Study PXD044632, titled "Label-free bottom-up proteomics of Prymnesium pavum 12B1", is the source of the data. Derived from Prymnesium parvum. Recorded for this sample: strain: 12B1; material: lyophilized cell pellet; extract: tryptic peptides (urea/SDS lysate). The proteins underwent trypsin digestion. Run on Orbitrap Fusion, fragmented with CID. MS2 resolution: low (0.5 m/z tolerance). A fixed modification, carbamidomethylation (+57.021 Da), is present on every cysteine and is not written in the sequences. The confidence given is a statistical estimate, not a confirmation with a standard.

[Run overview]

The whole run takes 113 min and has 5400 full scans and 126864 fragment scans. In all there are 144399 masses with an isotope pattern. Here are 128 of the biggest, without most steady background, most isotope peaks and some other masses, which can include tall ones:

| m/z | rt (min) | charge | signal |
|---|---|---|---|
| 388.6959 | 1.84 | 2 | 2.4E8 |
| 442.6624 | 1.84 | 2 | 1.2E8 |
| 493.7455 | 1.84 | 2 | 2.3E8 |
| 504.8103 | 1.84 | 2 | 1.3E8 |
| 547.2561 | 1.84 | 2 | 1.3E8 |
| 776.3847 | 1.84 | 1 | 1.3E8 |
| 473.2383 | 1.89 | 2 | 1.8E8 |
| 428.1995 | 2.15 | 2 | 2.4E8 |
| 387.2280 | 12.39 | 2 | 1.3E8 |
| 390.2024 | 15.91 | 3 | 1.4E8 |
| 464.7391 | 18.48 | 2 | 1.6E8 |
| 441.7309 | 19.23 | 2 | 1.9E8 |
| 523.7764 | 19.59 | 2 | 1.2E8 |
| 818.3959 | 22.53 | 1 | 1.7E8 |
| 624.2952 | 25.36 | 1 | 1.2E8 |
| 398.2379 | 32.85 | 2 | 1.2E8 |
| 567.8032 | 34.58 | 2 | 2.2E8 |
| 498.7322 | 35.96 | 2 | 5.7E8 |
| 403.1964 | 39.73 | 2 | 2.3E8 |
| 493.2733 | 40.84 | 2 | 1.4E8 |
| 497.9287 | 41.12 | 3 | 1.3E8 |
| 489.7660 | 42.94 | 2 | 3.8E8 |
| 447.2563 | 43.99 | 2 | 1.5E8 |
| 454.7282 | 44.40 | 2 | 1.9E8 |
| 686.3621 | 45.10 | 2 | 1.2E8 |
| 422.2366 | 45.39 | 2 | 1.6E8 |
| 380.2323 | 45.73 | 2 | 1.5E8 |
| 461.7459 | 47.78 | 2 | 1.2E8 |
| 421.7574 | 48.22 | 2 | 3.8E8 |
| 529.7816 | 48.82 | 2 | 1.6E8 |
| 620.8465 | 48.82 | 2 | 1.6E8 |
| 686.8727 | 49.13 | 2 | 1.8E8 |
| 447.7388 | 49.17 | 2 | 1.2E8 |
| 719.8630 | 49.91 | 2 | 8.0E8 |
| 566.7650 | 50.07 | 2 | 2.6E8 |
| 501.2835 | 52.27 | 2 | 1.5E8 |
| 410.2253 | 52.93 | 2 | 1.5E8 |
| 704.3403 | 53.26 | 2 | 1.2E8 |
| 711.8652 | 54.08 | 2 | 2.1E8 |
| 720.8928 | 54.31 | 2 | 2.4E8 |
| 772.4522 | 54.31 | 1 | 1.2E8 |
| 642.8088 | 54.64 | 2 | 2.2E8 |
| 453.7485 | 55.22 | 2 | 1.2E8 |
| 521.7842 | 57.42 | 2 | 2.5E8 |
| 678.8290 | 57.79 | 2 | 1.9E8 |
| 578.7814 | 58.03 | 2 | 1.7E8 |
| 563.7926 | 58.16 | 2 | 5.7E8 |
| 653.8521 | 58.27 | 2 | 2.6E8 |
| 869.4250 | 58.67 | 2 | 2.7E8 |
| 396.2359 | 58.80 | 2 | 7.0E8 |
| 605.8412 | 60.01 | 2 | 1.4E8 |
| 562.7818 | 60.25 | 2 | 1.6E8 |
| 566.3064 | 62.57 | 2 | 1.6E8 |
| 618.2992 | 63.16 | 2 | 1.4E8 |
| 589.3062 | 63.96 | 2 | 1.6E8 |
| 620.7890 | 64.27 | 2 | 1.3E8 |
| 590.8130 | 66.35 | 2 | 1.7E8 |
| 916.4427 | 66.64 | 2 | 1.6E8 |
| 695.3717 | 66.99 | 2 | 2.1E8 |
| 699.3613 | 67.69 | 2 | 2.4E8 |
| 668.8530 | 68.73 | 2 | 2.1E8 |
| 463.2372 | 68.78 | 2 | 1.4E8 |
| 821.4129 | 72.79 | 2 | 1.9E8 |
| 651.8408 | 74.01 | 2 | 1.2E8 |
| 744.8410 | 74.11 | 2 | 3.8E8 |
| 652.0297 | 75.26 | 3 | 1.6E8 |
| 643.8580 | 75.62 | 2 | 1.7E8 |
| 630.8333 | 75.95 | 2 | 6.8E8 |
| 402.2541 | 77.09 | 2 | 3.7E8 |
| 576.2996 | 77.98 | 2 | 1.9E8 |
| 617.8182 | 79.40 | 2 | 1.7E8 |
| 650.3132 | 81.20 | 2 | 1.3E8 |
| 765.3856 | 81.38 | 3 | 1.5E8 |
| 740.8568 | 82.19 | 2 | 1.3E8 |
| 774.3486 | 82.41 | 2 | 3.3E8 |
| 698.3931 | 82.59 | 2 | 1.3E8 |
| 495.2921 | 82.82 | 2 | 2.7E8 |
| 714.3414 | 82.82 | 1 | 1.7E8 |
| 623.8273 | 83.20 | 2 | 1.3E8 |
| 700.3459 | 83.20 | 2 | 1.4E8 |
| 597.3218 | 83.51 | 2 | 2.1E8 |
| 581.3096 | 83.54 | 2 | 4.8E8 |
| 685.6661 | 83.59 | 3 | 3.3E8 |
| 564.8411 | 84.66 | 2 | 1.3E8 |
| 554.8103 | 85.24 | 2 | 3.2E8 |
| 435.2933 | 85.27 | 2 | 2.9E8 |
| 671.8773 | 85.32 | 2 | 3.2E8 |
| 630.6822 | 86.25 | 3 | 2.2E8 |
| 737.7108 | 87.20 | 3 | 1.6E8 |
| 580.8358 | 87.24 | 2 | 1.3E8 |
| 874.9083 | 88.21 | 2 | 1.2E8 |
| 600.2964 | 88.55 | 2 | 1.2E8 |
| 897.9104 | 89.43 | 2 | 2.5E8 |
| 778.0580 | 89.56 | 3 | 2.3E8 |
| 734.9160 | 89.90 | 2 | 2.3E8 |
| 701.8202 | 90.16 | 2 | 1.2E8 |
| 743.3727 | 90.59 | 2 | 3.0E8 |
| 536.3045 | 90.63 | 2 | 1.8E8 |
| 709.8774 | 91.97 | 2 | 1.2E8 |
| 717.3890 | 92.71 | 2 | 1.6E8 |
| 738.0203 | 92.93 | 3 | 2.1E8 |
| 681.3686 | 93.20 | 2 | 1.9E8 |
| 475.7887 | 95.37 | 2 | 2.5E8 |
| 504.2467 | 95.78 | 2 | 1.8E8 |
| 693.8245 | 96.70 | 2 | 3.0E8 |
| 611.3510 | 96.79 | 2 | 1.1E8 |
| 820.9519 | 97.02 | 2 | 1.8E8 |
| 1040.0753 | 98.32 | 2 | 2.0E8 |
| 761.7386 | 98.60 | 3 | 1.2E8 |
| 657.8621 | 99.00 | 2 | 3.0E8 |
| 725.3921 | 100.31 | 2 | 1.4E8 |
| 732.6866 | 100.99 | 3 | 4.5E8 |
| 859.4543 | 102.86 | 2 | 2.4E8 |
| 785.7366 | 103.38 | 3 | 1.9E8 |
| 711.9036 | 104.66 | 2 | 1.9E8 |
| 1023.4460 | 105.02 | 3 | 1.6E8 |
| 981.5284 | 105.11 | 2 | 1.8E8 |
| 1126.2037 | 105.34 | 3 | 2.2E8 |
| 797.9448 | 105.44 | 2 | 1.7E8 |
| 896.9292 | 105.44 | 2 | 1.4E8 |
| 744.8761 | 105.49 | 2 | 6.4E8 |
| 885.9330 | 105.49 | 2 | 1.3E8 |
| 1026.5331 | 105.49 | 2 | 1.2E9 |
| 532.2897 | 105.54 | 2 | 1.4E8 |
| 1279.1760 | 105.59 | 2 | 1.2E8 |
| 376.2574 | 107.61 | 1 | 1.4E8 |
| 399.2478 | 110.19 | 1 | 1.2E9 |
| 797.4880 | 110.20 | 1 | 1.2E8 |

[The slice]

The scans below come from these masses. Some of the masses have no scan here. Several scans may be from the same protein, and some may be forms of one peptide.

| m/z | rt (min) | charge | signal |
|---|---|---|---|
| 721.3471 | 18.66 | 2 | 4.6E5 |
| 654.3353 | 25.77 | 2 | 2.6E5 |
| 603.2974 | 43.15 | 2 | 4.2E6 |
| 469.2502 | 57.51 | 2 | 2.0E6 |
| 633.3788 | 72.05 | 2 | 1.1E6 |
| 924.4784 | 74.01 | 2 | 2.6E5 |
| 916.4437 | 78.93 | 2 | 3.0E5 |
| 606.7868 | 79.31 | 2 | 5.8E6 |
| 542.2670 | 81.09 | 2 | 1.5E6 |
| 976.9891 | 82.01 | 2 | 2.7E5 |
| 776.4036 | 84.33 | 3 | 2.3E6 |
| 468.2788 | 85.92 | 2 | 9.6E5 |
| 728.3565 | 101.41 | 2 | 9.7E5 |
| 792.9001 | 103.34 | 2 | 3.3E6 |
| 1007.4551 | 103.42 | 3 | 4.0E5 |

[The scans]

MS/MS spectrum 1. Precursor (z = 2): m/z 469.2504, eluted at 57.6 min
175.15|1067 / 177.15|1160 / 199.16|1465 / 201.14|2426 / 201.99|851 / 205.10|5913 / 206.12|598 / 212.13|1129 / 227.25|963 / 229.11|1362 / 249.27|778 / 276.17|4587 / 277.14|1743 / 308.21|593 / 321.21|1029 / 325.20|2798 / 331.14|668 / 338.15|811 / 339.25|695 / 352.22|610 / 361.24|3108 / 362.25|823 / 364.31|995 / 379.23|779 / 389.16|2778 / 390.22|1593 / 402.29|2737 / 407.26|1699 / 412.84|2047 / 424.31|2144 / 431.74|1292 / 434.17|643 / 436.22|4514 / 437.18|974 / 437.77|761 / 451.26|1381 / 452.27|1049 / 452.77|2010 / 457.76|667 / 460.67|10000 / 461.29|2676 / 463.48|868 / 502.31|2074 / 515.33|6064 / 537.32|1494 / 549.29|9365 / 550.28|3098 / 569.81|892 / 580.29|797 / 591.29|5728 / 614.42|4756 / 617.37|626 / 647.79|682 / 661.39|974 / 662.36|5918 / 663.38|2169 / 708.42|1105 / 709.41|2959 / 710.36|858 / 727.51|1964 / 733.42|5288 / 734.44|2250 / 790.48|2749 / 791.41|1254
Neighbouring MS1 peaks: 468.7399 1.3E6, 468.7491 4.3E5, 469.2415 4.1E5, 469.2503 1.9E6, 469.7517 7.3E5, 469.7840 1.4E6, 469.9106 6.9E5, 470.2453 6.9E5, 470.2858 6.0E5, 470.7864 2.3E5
Fragment matches: 321.21 y3, 436.22 y4, 549.29 y5, 662.36 y6, 733.42 y7, 790.48 y8, 205.10 b2, 276.17 b3, 389.16 b4, 502.31 b5, 617.37 b6, 177.15 a2, 460.67 precursor-H2O²⁺, 437.18 y4 isotope, 550.28 y5 isotope, 663.38 y6 isotope, 734.44 y7 isotope
Rank 1: FGALLDSSK, probability 99%

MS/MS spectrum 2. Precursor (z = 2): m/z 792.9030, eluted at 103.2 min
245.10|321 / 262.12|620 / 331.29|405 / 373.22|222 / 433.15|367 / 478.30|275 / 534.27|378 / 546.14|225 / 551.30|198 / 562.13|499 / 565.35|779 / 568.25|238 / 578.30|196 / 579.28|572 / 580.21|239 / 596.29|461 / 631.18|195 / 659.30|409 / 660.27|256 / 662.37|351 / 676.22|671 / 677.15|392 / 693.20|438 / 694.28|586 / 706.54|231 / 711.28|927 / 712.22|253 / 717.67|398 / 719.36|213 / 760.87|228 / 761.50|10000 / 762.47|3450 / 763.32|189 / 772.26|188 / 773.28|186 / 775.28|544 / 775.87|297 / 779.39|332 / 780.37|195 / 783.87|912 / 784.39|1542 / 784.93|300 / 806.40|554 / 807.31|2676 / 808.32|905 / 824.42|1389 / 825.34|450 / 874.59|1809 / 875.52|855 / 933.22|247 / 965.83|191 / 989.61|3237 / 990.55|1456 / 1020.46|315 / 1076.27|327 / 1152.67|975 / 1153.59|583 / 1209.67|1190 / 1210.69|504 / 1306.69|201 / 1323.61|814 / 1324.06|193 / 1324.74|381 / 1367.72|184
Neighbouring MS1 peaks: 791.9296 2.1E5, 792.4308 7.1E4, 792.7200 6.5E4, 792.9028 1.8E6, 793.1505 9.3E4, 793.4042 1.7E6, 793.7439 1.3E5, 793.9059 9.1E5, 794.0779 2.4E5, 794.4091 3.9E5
Fragment matches: 331.29 y3, 478.30 y4, 565.35 y5, 761.50 y7, 874.59 y8, 989.61 y9, 1152.67 y10, 1209.67 y11, 1323.61 y12, 662.37 y12²⁺, 719.36 y13²⁺, 262.12 b2, 433.15 b4, 596.29 b5, 711.28 b6, 824.42 b7, 1020.46 b9, 1367.72 b12, 1306.69 y12-NH3, 245.10 b2-NH3, 578.30 b5-H2O, 579.28 b5-NH3, 693.20 b6-H2O, 694.28 b6-NH3, 806.40 b7-H2O, 807.31 b7-NH3, 568.25 a5, 783.87 precursor-H2O²⁺, 580.21 b5-NH3 isotope, 712.22 b6 isotope, 762.47 y7 isotope, 808.32 b7-NH3 isotope, 825.34 b7 isotope, 875.52 y8 isotope, 990.55 y9 isotope, 1153.59 y10 isotope, 1210.69 y11 isotope
Rank 1: FNNGYDIPVSFLAK, probability 99%

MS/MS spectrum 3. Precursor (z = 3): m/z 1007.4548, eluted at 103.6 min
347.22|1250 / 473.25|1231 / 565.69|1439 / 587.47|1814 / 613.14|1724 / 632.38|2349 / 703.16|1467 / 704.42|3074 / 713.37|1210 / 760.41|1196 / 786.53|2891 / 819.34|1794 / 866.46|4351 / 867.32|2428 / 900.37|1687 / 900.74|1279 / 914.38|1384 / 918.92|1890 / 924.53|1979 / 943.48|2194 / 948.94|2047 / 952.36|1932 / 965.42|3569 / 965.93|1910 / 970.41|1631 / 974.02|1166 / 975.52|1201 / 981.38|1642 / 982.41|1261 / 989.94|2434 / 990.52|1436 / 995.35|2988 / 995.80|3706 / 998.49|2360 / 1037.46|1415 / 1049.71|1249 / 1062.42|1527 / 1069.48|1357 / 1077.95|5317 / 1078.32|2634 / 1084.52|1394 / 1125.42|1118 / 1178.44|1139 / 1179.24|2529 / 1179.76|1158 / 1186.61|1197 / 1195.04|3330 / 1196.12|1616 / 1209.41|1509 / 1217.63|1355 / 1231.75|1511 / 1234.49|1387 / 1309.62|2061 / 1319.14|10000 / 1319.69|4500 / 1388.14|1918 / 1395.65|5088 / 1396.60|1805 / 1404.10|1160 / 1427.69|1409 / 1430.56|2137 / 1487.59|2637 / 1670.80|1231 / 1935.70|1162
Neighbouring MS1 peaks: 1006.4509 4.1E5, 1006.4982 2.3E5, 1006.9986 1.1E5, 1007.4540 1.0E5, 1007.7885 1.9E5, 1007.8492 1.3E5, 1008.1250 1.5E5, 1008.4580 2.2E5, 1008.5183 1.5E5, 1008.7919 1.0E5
Fragment matches: 473.25 y4, 704.42 y6, 924.53 y8, 1037.46 y9, 1395.65 y12, 1078.32 y19²⁺, 347.22 b4, 632.38 b7, 866.46 b9, 1309.62 b13, 1388.14 b26²⁺, 867.32 b9 isotope, 1396.60 y12 isotope
Rank 1: AFAGEGVAYFPAQSNDPTCLGYACNIAR, probability 90%

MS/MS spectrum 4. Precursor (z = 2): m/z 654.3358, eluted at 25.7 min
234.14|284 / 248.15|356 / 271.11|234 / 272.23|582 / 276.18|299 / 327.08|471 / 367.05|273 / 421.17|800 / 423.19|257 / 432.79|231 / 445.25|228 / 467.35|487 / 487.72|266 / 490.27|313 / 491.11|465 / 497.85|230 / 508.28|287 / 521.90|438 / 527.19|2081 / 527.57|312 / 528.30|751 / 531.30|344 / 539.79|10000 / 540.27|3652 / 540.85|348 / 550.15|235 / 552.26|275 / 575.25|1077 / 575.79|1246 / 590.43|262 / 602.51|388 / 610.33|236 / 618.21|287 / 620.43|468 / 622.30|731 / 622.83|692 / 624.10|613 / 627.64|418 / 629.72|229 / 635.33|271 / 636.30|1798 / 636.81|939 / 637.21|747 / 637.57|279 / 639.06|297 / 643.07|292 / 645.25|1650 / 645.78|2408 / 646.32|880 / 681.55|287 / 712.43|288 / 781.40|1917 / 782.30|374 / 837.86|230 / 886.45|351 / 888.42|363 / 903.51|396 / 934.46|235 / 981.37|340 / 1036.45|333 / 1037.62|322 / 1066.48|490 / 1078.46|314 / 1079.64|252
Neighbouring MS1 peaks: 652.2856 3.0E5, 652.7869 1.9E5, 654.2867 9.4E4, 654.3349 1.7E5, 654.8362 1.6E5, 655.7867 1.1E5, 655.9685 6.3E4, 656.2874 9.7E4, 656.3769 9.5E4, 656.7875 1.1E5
Fragment matches: 272.23 y2, 527.19 y5, 981.37 y9, 1078.46 y10, 539.79 y10²⁺, 575.79 y11²⁺, 327.08 b4, 552.26 b6, 781.40 b8, 1036.45 b11, 635.33 b7-H2O, 636.30 b7-NH3, 645.25 precursor-H2O²⁺, 782.30 b8 isotope, 1079.64 y10 isotope
Rank 1: SAAPPQTQPSAPR, probability 99%

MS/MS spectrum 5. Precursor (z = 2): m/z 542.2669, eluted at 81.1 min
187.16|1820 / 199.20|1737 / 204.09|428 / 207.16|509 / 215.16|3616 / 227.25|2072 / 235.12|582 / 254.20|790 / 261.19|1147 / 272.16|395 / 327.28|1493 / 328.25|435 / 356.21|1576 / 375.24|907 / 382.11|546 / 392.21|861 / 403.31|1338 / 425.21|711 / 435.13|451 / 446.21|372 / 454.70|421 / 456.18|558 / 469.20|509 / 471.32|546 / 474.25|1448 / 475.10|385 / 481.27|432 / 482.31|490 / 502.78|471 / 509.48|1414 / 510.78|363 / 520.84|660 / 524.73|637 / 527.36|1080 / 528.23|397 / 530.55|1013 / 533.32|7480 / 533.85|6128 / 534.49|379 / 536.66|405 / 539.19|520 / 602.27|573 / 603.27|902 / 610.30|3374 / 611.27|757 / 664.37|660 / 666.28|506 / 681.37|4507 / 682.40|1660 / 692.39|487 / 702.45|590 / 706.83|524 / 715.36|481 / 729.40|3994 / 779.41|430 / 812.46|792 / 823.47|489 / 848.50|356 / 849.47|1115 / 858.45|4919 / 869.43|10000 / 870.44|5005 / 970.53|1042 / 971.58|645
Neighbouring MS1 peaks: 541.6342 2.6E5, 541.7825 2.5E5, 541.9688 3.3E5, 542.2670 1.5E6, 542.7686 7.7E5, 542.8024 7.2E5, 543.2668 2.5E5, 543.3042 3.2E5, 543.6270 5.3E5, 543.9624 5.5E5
Fragment matches: 204.09 y2, 261.19 y3, 392.21 y4, 539.19 y5, 610.30 y6, 681.37 y7, 812.46 y8, 869.43 y9, 970.53 y10, 215.16 b2, 272.16 b3, 403.31 b4, 474.25 b5, 692.39 b7, 823.47 b8, 254.20 b3-H2O, 456.18 b5-H2O, 527.36 b6-H2O, 187.16 a2 or y2-NH3, 375.24 a4 or y4-NH3, 533.32 precursor-H2O²⁺, 475.10 b5 isotope, 528.23 b6-H2O isotope, 611.27 y6 isotope, 682.40 y7 isotope, 870.44 y9 isotope, 971.58 y10 isotope
Rank 1: LTGMAAFMGGK, probability 99%

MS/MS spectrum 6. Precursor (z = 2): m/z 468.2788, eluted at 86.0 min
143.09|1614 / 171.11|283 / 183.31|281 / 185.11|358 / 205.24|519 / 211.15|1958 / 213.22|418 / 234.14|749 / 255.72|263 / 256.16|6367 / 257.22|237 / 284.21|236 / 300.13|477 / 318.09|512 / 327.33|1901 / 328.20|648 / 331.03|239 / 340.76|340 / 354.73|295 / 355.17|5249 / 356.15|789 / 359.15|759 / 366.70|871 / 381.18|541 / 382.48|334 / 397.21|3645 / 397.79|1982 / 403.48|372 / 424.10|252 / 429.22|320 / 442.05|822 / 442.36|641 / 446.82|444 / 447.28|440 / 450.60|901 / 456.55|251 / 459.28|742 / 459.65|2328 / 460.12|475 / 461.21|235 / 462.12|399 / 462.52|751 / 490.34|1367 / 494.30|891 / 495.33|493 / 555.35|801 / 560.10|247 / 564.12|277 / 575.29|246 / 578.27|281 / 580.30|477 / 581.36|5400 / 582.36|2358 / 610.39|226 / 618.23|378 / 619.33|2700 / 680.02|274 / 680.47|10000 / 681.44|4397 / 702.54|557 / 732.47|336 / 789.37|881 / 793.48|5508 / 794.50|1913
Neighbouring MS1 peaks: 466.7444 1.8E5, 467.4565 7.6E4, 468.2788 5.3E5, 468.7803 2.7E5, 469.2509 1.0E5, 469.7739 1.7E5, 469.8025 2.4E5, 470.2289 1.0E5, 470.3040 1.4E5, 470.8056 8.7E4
Fragment matches: 234.14 y2, 381.18 y3, 494.30 y4, 581.36 y5, 680.47 y6, 793.48 y7, 397.21 y7²⁺, 143.09 b2, 256.16 b3, 355.17 b4, 442.36 b5, 555.35 b6, 702.54 b7, 789.37 b8, 356.15 b4 isotope, 582.36 y5 isotope, 681.44 y6 isotope, 794.50 y7 isotope
Rank 1: AALVSLFSK, probability 99%

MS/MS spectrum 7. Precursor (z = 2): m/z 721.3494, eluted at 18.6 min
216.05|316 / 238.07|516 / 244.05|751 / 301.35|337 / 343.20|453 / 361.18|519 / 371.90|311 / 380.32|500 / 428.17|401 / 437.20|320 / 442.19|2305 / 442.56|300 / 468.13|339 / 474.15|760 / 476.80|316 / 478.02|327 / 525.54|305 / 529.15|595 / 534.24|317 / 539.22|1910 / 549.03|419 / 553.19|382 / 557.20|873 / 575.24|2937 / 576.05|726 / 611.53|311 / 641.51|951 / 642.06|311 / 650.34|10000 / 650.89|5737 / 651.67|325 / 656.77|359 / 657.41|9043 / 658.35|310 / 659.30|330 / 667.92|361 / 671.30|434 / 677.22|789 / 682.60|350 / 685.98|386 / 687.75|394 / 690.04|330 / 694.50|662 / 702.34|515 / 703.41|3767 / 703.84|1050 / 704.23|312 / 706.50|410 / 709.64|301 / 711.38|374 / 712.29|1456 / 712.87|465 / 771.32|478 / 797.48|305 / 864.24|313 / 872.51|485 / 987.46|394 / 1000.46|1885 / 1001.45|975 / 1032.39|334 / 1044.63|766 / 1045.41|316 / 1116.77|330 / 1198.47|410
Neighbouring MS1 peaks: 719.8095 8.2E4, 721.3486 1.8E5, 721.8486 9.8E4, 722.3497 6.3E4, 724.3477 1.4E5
Fragment matches: 442.19 y4, 671.30 y6, 987.46 y9, 1044.63 y10, 650.34 y13²⁺, 771.32 b9, 1000.46 b11, 1198.47 b13, 641.51 y13-H2O²⁺, 380.32 b5-H2O, 437.20 b6-H2O, 712.29 precursor-H2O²⁺, 1001.45 b11 isotope
Rank 1: AAPSAGDNSTQPTPK, probability 90%

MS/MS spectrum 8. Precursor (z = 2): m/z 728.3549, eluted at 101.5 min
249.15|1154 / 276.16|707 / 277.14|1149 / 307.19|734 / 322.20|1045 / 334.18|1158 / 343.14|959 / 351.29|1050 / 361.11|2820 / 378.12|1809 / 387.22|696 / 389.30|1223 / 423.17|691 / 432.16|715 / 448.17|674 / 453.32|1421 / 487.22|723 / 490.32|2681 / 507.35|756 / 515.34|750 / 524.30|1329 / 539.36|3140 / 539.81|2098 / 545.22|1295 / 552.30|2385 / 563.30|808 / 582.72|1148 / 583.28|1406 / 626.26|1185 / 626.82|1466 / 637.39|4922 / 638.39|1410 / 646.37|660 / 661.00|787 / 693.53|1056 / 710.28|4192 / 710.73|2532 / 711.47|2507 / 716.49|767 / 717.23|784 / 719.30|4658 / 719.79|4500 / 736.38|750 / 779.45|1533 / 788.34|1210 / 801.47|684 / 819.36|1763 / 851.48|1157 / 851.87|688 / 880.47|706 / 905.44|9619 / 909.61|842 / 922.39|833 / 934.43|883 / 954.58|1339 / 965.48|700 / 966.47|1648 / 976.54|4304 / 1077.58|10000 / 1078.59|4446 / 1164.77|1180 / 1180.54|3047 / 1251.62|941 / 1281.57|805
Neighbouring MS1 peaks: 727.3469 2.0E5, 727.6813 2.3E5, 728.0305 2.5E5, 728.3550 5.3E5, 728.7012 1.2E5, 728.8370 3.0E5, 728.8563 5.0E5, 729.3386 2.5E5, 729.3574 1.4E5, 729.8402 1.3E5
Fragment matches: 389.30 y3, 490.32 y4, 637.39 y5, 736.38 y6, 851.48 y7, 1077.58 y9, 539.36 y9²⁺, 583.28 y10²⁺, 1251.62 y11, 626.26 y11²⁺, 819.36 b8, 966.47 b9, 1281.57 b12, 361.11 b4-H2O, 801.47 b8-H2O, 448.17 a5, 719.30 precursor-H2O²⁺, 638.39 y5 isotope, 1078.59 y9 isotope
Rank 1: GFSSPEDVFTTLR, probability 98%

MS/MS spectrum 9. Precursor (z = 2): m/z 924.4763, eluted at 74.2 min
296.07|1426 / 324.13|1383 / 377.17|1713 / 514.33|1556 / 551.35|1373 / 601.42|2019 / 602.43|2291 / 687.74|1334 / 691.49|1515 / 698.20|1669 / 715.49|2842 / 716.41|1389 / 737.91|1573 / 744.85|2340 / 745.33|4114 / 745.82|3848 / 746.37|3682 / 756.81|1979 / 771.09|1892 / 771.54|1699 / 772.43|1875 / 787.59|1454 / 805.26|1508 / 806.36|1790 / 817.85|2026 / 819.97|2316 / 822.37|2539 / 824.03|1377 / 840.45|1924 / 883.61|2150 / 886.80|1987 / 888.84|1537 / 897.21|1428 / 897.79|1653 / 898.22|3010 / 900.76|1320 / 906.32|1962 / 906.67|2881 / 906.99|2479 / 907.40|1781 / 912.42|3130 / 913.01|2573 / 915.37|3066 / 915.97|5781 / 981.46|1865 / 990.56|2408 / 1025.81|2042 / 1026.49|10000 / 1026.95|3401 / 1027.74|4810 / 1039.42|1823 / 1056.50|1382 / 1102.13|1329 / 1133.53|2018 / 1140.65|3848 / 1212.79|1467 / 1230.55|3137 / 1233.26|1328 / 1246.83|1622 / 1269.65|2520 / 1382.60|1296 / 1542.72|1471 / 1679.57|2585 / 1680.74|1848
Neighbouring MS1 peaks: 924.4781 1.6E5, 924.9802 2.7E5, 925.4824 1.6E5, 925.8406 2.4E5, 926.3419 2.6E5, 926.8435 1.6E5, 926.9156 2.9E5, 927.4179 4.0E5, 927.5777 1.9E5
Fragment matches: 602.43 y5, 715.49 y6, 1026.49 y9, 1140.65 y10, 1269.65 y11, 1382.60 y12, 840.45 y15²⁺, 822.37 b8, 1133.53 b11, 1246.83 b12, 377.17 b4-H2O, 805.26 b8-NH3, 1542.72 b15-NH3, 551.35 a6, 915.97 precursor-H2O²⁺, 716.41 y6 isotope
Rank 1: APPEAIENPTLLQQGNR, probability 85%

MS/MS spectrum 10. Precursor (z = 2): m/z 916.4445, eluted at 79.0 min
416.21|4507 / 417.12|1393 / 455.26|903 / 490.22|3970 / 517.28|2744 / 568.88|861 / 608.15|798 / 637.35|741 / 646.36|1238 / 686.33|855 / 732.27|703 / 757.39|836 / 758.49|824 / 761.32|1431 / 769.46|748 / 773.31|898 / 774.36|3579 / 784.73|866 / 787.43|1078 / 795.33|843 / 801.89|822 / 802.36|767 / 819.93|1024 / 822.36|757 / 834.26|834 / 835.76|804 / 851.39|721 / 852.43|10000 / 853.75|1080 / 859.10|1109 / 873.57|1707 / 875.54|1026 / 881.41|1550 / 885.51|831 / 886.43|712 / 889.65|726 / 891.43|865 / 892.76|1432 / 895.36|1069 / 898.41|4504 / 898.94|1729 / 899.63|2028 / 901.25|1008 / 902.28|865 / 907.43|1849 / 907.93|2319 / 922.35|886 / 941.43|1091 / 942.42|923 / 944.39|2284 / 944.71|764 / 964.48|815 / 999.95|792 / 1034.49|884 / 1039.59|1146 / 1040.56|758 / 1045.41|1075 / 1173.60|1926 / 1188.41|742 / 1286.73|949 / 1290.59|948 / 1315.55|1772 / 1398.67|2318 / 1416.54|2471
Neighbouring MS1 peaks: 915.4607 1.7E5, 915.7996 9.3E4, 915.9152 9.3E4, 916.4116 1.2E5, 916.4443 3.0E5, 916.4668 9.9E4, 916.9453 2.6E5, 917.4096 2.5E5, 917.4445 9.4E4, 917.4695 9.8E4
Fragment matches: 416.21 y4, 517.28 y5, 646.36 y6, 774.36 y7, 873.57 y8, 944.39 y9, 1045.41 y10, 1173.60 y11, 1286.73 y12, 822.36 y15²⁺, 787.43 b7, 1315.55 b12, 1416.54 b13, 769.46 b7-H2O, 941.43 b9-H2O, 1398.67 b13-H2O or y13-NH3, 907.43 precursor-H2O²⁺
Rank 1: TSIDELQTAVQETPGDK, probability 99%

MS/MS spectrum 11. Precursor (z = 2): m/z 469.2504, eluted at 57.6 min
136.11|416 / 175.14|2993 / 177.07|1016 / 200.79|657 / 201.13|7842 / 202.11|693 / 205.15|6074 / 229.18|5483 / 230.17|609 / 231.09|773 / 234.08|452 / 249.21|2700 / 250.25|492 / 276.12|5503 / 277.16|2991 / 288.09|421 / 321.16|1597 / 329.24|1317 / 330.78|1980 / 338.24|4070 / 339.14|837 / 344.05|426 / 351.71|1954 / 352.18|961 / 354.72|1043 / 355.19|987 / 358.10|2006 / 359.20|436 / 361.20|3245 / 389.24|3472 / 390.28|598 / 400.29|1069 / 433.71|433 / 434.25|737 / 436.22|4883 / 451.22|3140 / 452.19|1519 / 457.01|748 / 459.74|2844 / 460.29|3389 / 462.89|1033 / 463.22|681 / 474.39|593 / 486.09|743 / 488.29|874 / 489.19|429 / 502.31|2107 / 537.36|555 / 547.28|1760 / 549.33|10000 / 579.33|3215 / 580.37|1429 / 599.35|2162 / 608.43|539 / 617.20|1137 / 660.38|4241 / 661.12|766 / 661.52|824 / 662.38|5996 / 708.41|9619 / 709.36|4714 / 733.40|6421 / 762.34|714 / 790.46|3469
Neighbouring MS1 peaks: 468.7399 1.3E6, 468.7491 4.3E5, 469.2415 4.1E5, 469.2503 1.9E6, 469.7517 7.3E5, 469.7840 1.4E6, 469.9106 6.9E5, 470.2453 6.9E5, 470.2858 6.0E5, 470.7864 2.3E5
The same precursor as scan 1 and at about the same time. Recurring here: that scan's b5, b6, y3, y4, y5, y6, y7 and y8.
Fragment matches: 234.08 y2, 321.16 y3, 436.22 y4, 549.33 y5, 662.38 y6, 733.40 y7, 790.46 y8, 205.15 b2, 276.12 b3, 389.24 b4, 502.31 b5, 617.20 b6, 599.35 b6-H2O, 177.07 a2, 474.39 a5, 460.29 precursor-H2O²⁺, 390.28 b4 isotope
Rank 1: FGALLDSSK, probability 99%

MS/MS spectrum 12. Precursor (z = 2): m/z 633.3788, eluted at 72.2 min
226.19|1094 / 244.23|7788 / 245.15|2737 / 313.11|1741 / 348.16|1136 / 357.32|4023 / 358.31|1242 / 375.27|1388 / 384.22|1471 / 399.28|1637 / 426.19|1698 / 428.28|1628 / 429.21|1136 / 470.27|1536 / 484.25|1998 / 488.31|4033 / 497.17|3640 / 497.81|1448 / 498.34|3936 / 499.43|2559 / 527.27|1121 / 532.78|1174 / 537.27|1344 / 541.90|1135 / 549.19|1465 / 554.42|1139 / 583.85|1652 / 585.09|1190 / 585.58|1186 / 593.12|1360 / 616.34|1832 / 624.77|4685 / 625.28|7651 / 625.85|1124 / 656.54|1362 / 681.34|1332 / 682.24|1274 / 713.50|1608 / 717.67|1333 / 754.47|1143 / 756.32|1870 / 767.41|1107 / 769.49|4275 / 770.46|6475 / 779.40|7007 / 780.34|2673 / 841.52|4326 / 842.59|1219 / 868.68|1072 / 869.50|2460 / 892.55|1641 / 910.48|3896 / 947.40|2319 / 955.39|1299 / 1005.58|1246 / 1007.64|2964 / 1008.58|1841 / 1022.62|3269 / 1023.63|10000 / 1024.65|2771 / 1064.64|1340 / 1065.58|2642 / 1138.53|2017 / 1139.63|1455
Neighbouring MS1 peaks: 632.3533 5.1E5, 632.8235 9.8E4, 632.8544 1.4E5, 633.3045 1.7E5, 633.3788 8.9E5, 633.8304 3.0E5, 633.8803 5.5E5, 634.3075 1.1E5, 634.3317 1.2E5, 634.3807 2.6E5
Fragment matches: 244.23 y2, 357.32 y3, 428.28 y4, 769.49 y9, 313.11 b3, 426.19 b4, 554.42 b6, 767.41 b9, 1022.62 b12, 226.19 y2-H2O, 1064.64 y12-NH3, 537.27 b6-NH3, 892.55 b11-NH3, 1005.58 b12-NH3, 624.77 precursor-H2O²⁺, 358.31 y3 isotope
Rank 1: LAQLAGGGVAALPK, probability 99%

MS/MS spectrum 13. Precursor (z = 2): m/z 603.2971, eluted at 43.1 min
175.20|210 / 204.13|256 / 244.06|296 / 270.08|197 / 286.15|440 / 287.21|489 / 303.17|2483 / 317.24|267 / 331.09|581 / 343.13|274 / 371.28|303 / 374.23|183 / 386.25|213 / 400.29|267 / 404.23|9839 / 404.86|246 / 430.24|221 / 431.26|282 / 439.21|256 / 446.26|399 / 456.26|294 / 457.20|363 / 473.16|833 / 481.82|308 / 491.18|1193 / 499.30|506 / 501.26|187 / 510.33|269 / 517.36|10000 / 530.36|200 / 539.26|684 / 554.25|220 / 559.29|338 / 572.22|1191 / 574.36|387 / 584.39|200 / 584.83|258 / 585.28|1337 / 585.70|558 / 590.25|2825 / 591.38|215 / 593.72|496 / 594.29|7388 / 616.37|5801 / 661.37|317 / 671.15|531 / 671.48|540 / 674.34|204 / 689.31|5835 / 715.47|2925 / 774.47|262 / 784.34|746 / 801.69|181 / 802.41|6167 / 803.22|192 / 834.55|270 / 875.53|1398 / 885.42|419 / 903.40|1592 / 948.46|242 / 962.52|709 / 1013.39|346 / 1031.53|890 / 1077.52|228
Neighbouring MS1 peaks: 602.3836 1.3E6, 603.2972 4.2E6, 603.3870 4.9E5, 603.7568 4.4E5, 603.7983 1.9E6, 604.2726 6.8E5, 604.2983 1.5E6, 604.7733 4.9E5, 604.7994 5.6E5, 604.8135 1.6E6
Fragment matches: 175.20 y1, 303.17 y2, 404.23 y3, 517.36 y4, 616.37 y5, 715.47 y6, 875.53 y7, 962.52 y8, 481.82 y8²⁺, 1077.52 y9, 539.26 y9²⁺, 244.06 b3, 331.09 b4, 491.18 b5, 590.25 b6, 689.31 b7, 802.41 b8, 903.40 b9, 1031.53 b10, 286.15 y2-NH3, 386.25 y3-H2O, 499.30 y4-H2O, 473.16 b5-H2O, 572.22 b6-H2O, 784.34 b8-H2O, 885.42 b9-H2O, 594.29 precursor-H2O²⁺, 591.38 b6 isotope, 803.22 b8 isotope
Rank 1: GADSCVVLTQR, probability 99%

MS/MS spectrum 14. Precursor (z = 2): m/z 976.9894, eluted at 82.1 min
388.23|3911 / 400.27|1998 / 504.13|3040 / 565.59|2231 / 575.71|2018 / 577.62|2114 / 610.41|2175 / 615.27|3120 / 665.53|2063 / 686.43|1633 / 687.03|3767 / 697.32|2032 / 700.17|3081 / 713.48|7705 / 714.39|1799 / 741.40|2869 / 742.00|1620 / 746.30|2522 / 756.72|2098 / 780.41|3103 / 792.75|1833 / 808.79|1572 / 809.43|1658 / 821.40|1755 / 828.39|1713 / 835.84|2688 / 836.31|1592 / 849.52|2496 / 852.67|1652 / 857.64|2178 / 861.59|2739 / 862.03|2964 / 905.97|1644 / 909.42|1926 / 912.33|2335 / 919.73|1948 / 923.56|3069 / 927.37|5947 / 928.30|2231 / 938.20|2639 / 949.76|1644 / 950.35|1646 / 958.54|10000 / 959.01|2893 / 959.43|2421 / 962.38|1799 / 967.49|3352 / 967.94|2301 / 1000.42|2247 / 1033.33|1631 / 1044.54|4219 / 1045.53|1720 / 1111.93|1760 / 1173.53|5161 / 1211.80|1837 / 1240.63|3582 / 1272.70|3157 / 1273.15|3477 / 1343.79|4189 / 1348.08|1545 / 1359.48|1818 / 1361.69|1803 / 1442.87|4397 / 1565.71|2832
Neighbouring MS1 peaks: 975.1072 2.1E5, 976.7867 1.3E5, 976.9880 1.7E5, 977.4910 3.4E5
Fragment matches: 388.23 y3, 713.48 y6, 828.39 y7, 1044.54 y9, 1173.53 y10, 1272.70 y11, 1343.79 y12, 1442.87 y13, 610.41 b6, 780.41 b8, 909.42 b9, 1240.63 b12, 1565.71 b15, 967.94 precursor-H2O²⁺, 714.39 y6 isotope, 1045.53 y9 isotope
Rank 1: APDVQVAVESEDPEVLQK, probability 99%

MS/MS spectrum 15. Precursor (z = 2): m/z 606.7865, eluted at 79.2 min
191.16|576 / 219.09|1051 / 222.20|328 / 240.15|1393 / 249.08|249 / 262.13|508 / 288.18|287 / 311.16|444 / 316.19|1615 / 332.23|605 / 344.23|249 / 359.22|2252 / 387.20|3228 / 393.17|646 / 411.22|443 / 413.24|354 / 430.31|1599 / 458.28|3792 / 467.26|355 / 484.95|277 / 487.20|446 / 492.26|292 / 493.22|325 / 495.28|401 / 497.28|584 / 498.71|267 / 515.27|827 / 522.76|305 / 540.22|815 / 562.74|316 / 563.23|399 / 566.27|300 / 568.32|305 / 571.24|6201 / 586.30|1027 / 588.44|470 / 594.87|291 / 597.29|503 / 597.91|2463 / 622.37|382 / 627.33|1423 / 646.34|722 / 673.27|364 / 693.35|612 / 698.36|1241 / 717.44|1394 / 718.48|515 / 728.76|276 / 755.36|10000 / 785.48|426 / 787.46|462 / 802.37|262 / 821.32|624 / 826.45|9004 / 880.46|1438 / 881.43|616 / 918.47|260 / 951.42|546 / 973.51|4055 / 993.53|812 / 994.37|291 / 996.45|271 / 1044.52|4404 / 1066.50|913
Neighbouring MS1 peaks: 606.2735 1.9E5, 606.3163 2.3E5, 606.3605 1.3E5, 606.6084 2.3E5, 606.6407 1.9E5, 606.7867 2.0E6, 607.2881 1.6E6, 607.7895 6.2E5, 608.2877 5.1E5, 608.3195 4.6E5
Fragment matches: 262.13 y2, 393.17 y3, 540.22 y4, 627.33 y5, 698.36 y6, 755.36 y7, 826.45 y8, 973.51 y9, 1044.52 y10, 522.76 y10²⁺, 571.24 y11²⁺, 240.15 b3, 387.20 b4, 458.28 b5, 515.27 b6, 586.30 b7, 673.27 b8, 951.42 b10, 1066.50 b11, 222.20 b3-H2O, 497.28 b6-H2O, 568.32 b7-H2O, 802.37 b9-H2O, 359.22 a4, 430.31 a5, 597.91 precursor-H2O²⁺
Rank 1: APAFAGASFMDK, probability 99%

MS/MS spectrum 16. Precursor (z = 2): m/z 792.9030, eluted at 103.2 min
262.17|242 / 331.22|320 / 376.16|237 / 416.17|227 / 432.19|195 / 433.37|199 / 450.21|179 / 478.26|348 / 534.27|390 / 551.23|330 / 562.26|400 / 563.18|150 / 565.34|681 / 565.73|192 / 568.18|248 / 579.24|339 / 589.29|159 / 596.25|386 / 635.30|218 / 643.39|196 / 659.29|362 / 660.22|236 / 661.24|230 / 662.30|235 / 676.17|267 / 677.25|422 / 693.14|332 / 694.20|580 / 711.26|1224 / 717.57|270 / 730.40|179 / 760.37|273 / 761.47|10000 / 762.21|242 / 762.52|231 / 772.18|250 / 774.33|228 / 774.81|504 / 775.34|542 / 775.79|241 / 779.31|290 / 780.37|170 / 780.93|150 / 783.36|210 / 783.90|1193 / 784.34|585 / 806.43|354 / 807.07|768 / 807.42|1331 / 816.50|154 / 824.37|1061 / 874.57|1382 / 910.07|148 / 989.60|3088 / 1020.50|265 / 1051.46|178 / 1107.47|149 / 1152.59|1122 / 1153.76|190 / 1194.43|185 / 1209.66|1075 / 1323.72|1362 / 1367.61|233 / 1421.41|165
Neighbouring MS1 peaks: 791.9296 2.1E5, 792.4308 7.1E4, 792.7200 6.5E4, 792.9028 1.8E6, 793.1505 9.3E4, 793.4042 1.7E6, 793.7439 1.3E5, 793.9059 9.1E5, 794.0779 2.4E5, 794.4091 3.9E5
The same precursor as scan 2 and at about the same time. Shared peaks include scan 2's y5, y7, y8, y9, y10, y11, y12 and y12²⁺.
Fragment matches: 331.22 y3, 478.26 y4, 565.34 y5, 761.47 y7, 874.57 y8, 989.60 y9, 1152.59 y10, 1209.66 y11, 1323.72 y12, 662.30 y12²⁺, 262.17 b2, 376.16 b3, 596.25 b5, 711.26 b6, 824.37 b7, 1020.50 b9, 1367.61 b12, 416.17 b4-NH3, 579.24 b5-NH3, 693.14 b6-H2O, 694.20 b6-NH3, 806.43 b7-H2O, 807.42 b7-NH3, 568.18 a5, 783.90 precursor-H2O²⁺, 1153.76 y10 isotope
Rank 1: FNNGYDIPVSFLAK, probability 99%

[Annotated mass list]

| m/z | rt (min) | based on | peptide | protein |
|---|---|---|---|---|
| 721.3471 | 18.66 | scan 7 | AAPSAGDNSTQPTPK | ubiquitinyl hydrolase 1 (A0AB34IED0) |
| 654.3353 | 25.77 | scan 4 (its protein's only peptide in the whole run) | SAAPPQTQPSAPR | Protein kinase domain-containing protein (A0AB34K8A1) (rests on one peptide) |
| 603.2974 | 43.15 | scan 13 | GADSCVVLTQR | Proteasome alpha-type subunits domain-containing protein (A0AB34K656) |
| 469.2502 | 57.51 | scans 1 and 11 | FGALLDSSK | SCP2 domain-containing protein (A0AB34IJV2) |
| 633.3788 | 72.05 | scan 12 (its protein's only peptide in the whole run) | LAQLAGGGVAALPK | Glutamate--cysteine ligase (A0AB34IRX7) (rests on one peptide) |
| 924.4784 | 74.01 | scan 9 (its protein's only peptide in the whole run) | APPEAIENPTLLQQGNR | Flagellar associated protein (A0AB34IBM9) (rests on one peptide) |
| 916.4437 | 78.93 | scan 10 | TSIDELQTAVQETPGDK | ubiquitinyl hydrolase 1 (A0AB34IED0) |
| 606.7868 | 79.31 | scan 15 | APAFAGASFMDK | glucose-6-phosphate 1-epimerase (A0AB34K1R4) |
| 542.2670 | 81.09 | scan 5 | LTGMAAFMGGK | SCP2 domain-containing protein (A0AB34IJV2) |
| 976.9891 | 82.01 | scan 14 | APDVQVAVESEDPEVLQK | ubiquitinyl hydrolase 1 (A0AB34IED0) |
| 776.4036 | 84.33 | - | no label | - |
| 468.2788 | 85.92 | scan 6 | AALVSLFSK | Thymus-specific serine protease (A0AB34JA10) |
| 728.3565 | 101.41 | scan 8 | GFSSPEDVFTTLR | SCP2 domain-containing protein (A0AB34IJV2) |
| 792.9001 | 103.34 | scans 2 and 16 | FNNGYDIPVSFLAK | Proteasome alpha-type subunits domain-containing protein (A0AB34K656) |
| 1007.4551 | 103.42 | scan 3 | AFAGEGVAYFPAQSNDPTCLGYACNIAR | Thymus-specific serine protease (A0AB34JA10) |

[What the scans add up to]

- Scans 1, 5, 8 and 11: 3 peptides of SCP2 domain-containing protein (AB1Y20_011693, A0AB34IJV2). These scans cover residues 2-14, 80-90 and 241-249 of its 252 residues.
- Scans 2, 13 and 16: 2 peptides of Proteasome alpha-type subunits domain-containing protein (AB1Y20_000909, A0AB34K656). These scans cover residues 114-124 and 173-186 of its 328 residues.
- Scans 3 and 6: 2 peptides of Thymus-specific serine protease (AB1Y20_002044, A0AB34JA10). These scans cover residues 246-254 and 271-298 of its 495 residues.
- Scans 7, 10 and 14: 3 peptides of ubiquitinyl hydrolase 1 (AB1Y20_014561, A0AB34IED0). These scans cover residues 219-233, 390-407 and 3070-3086 of its 3357 residues.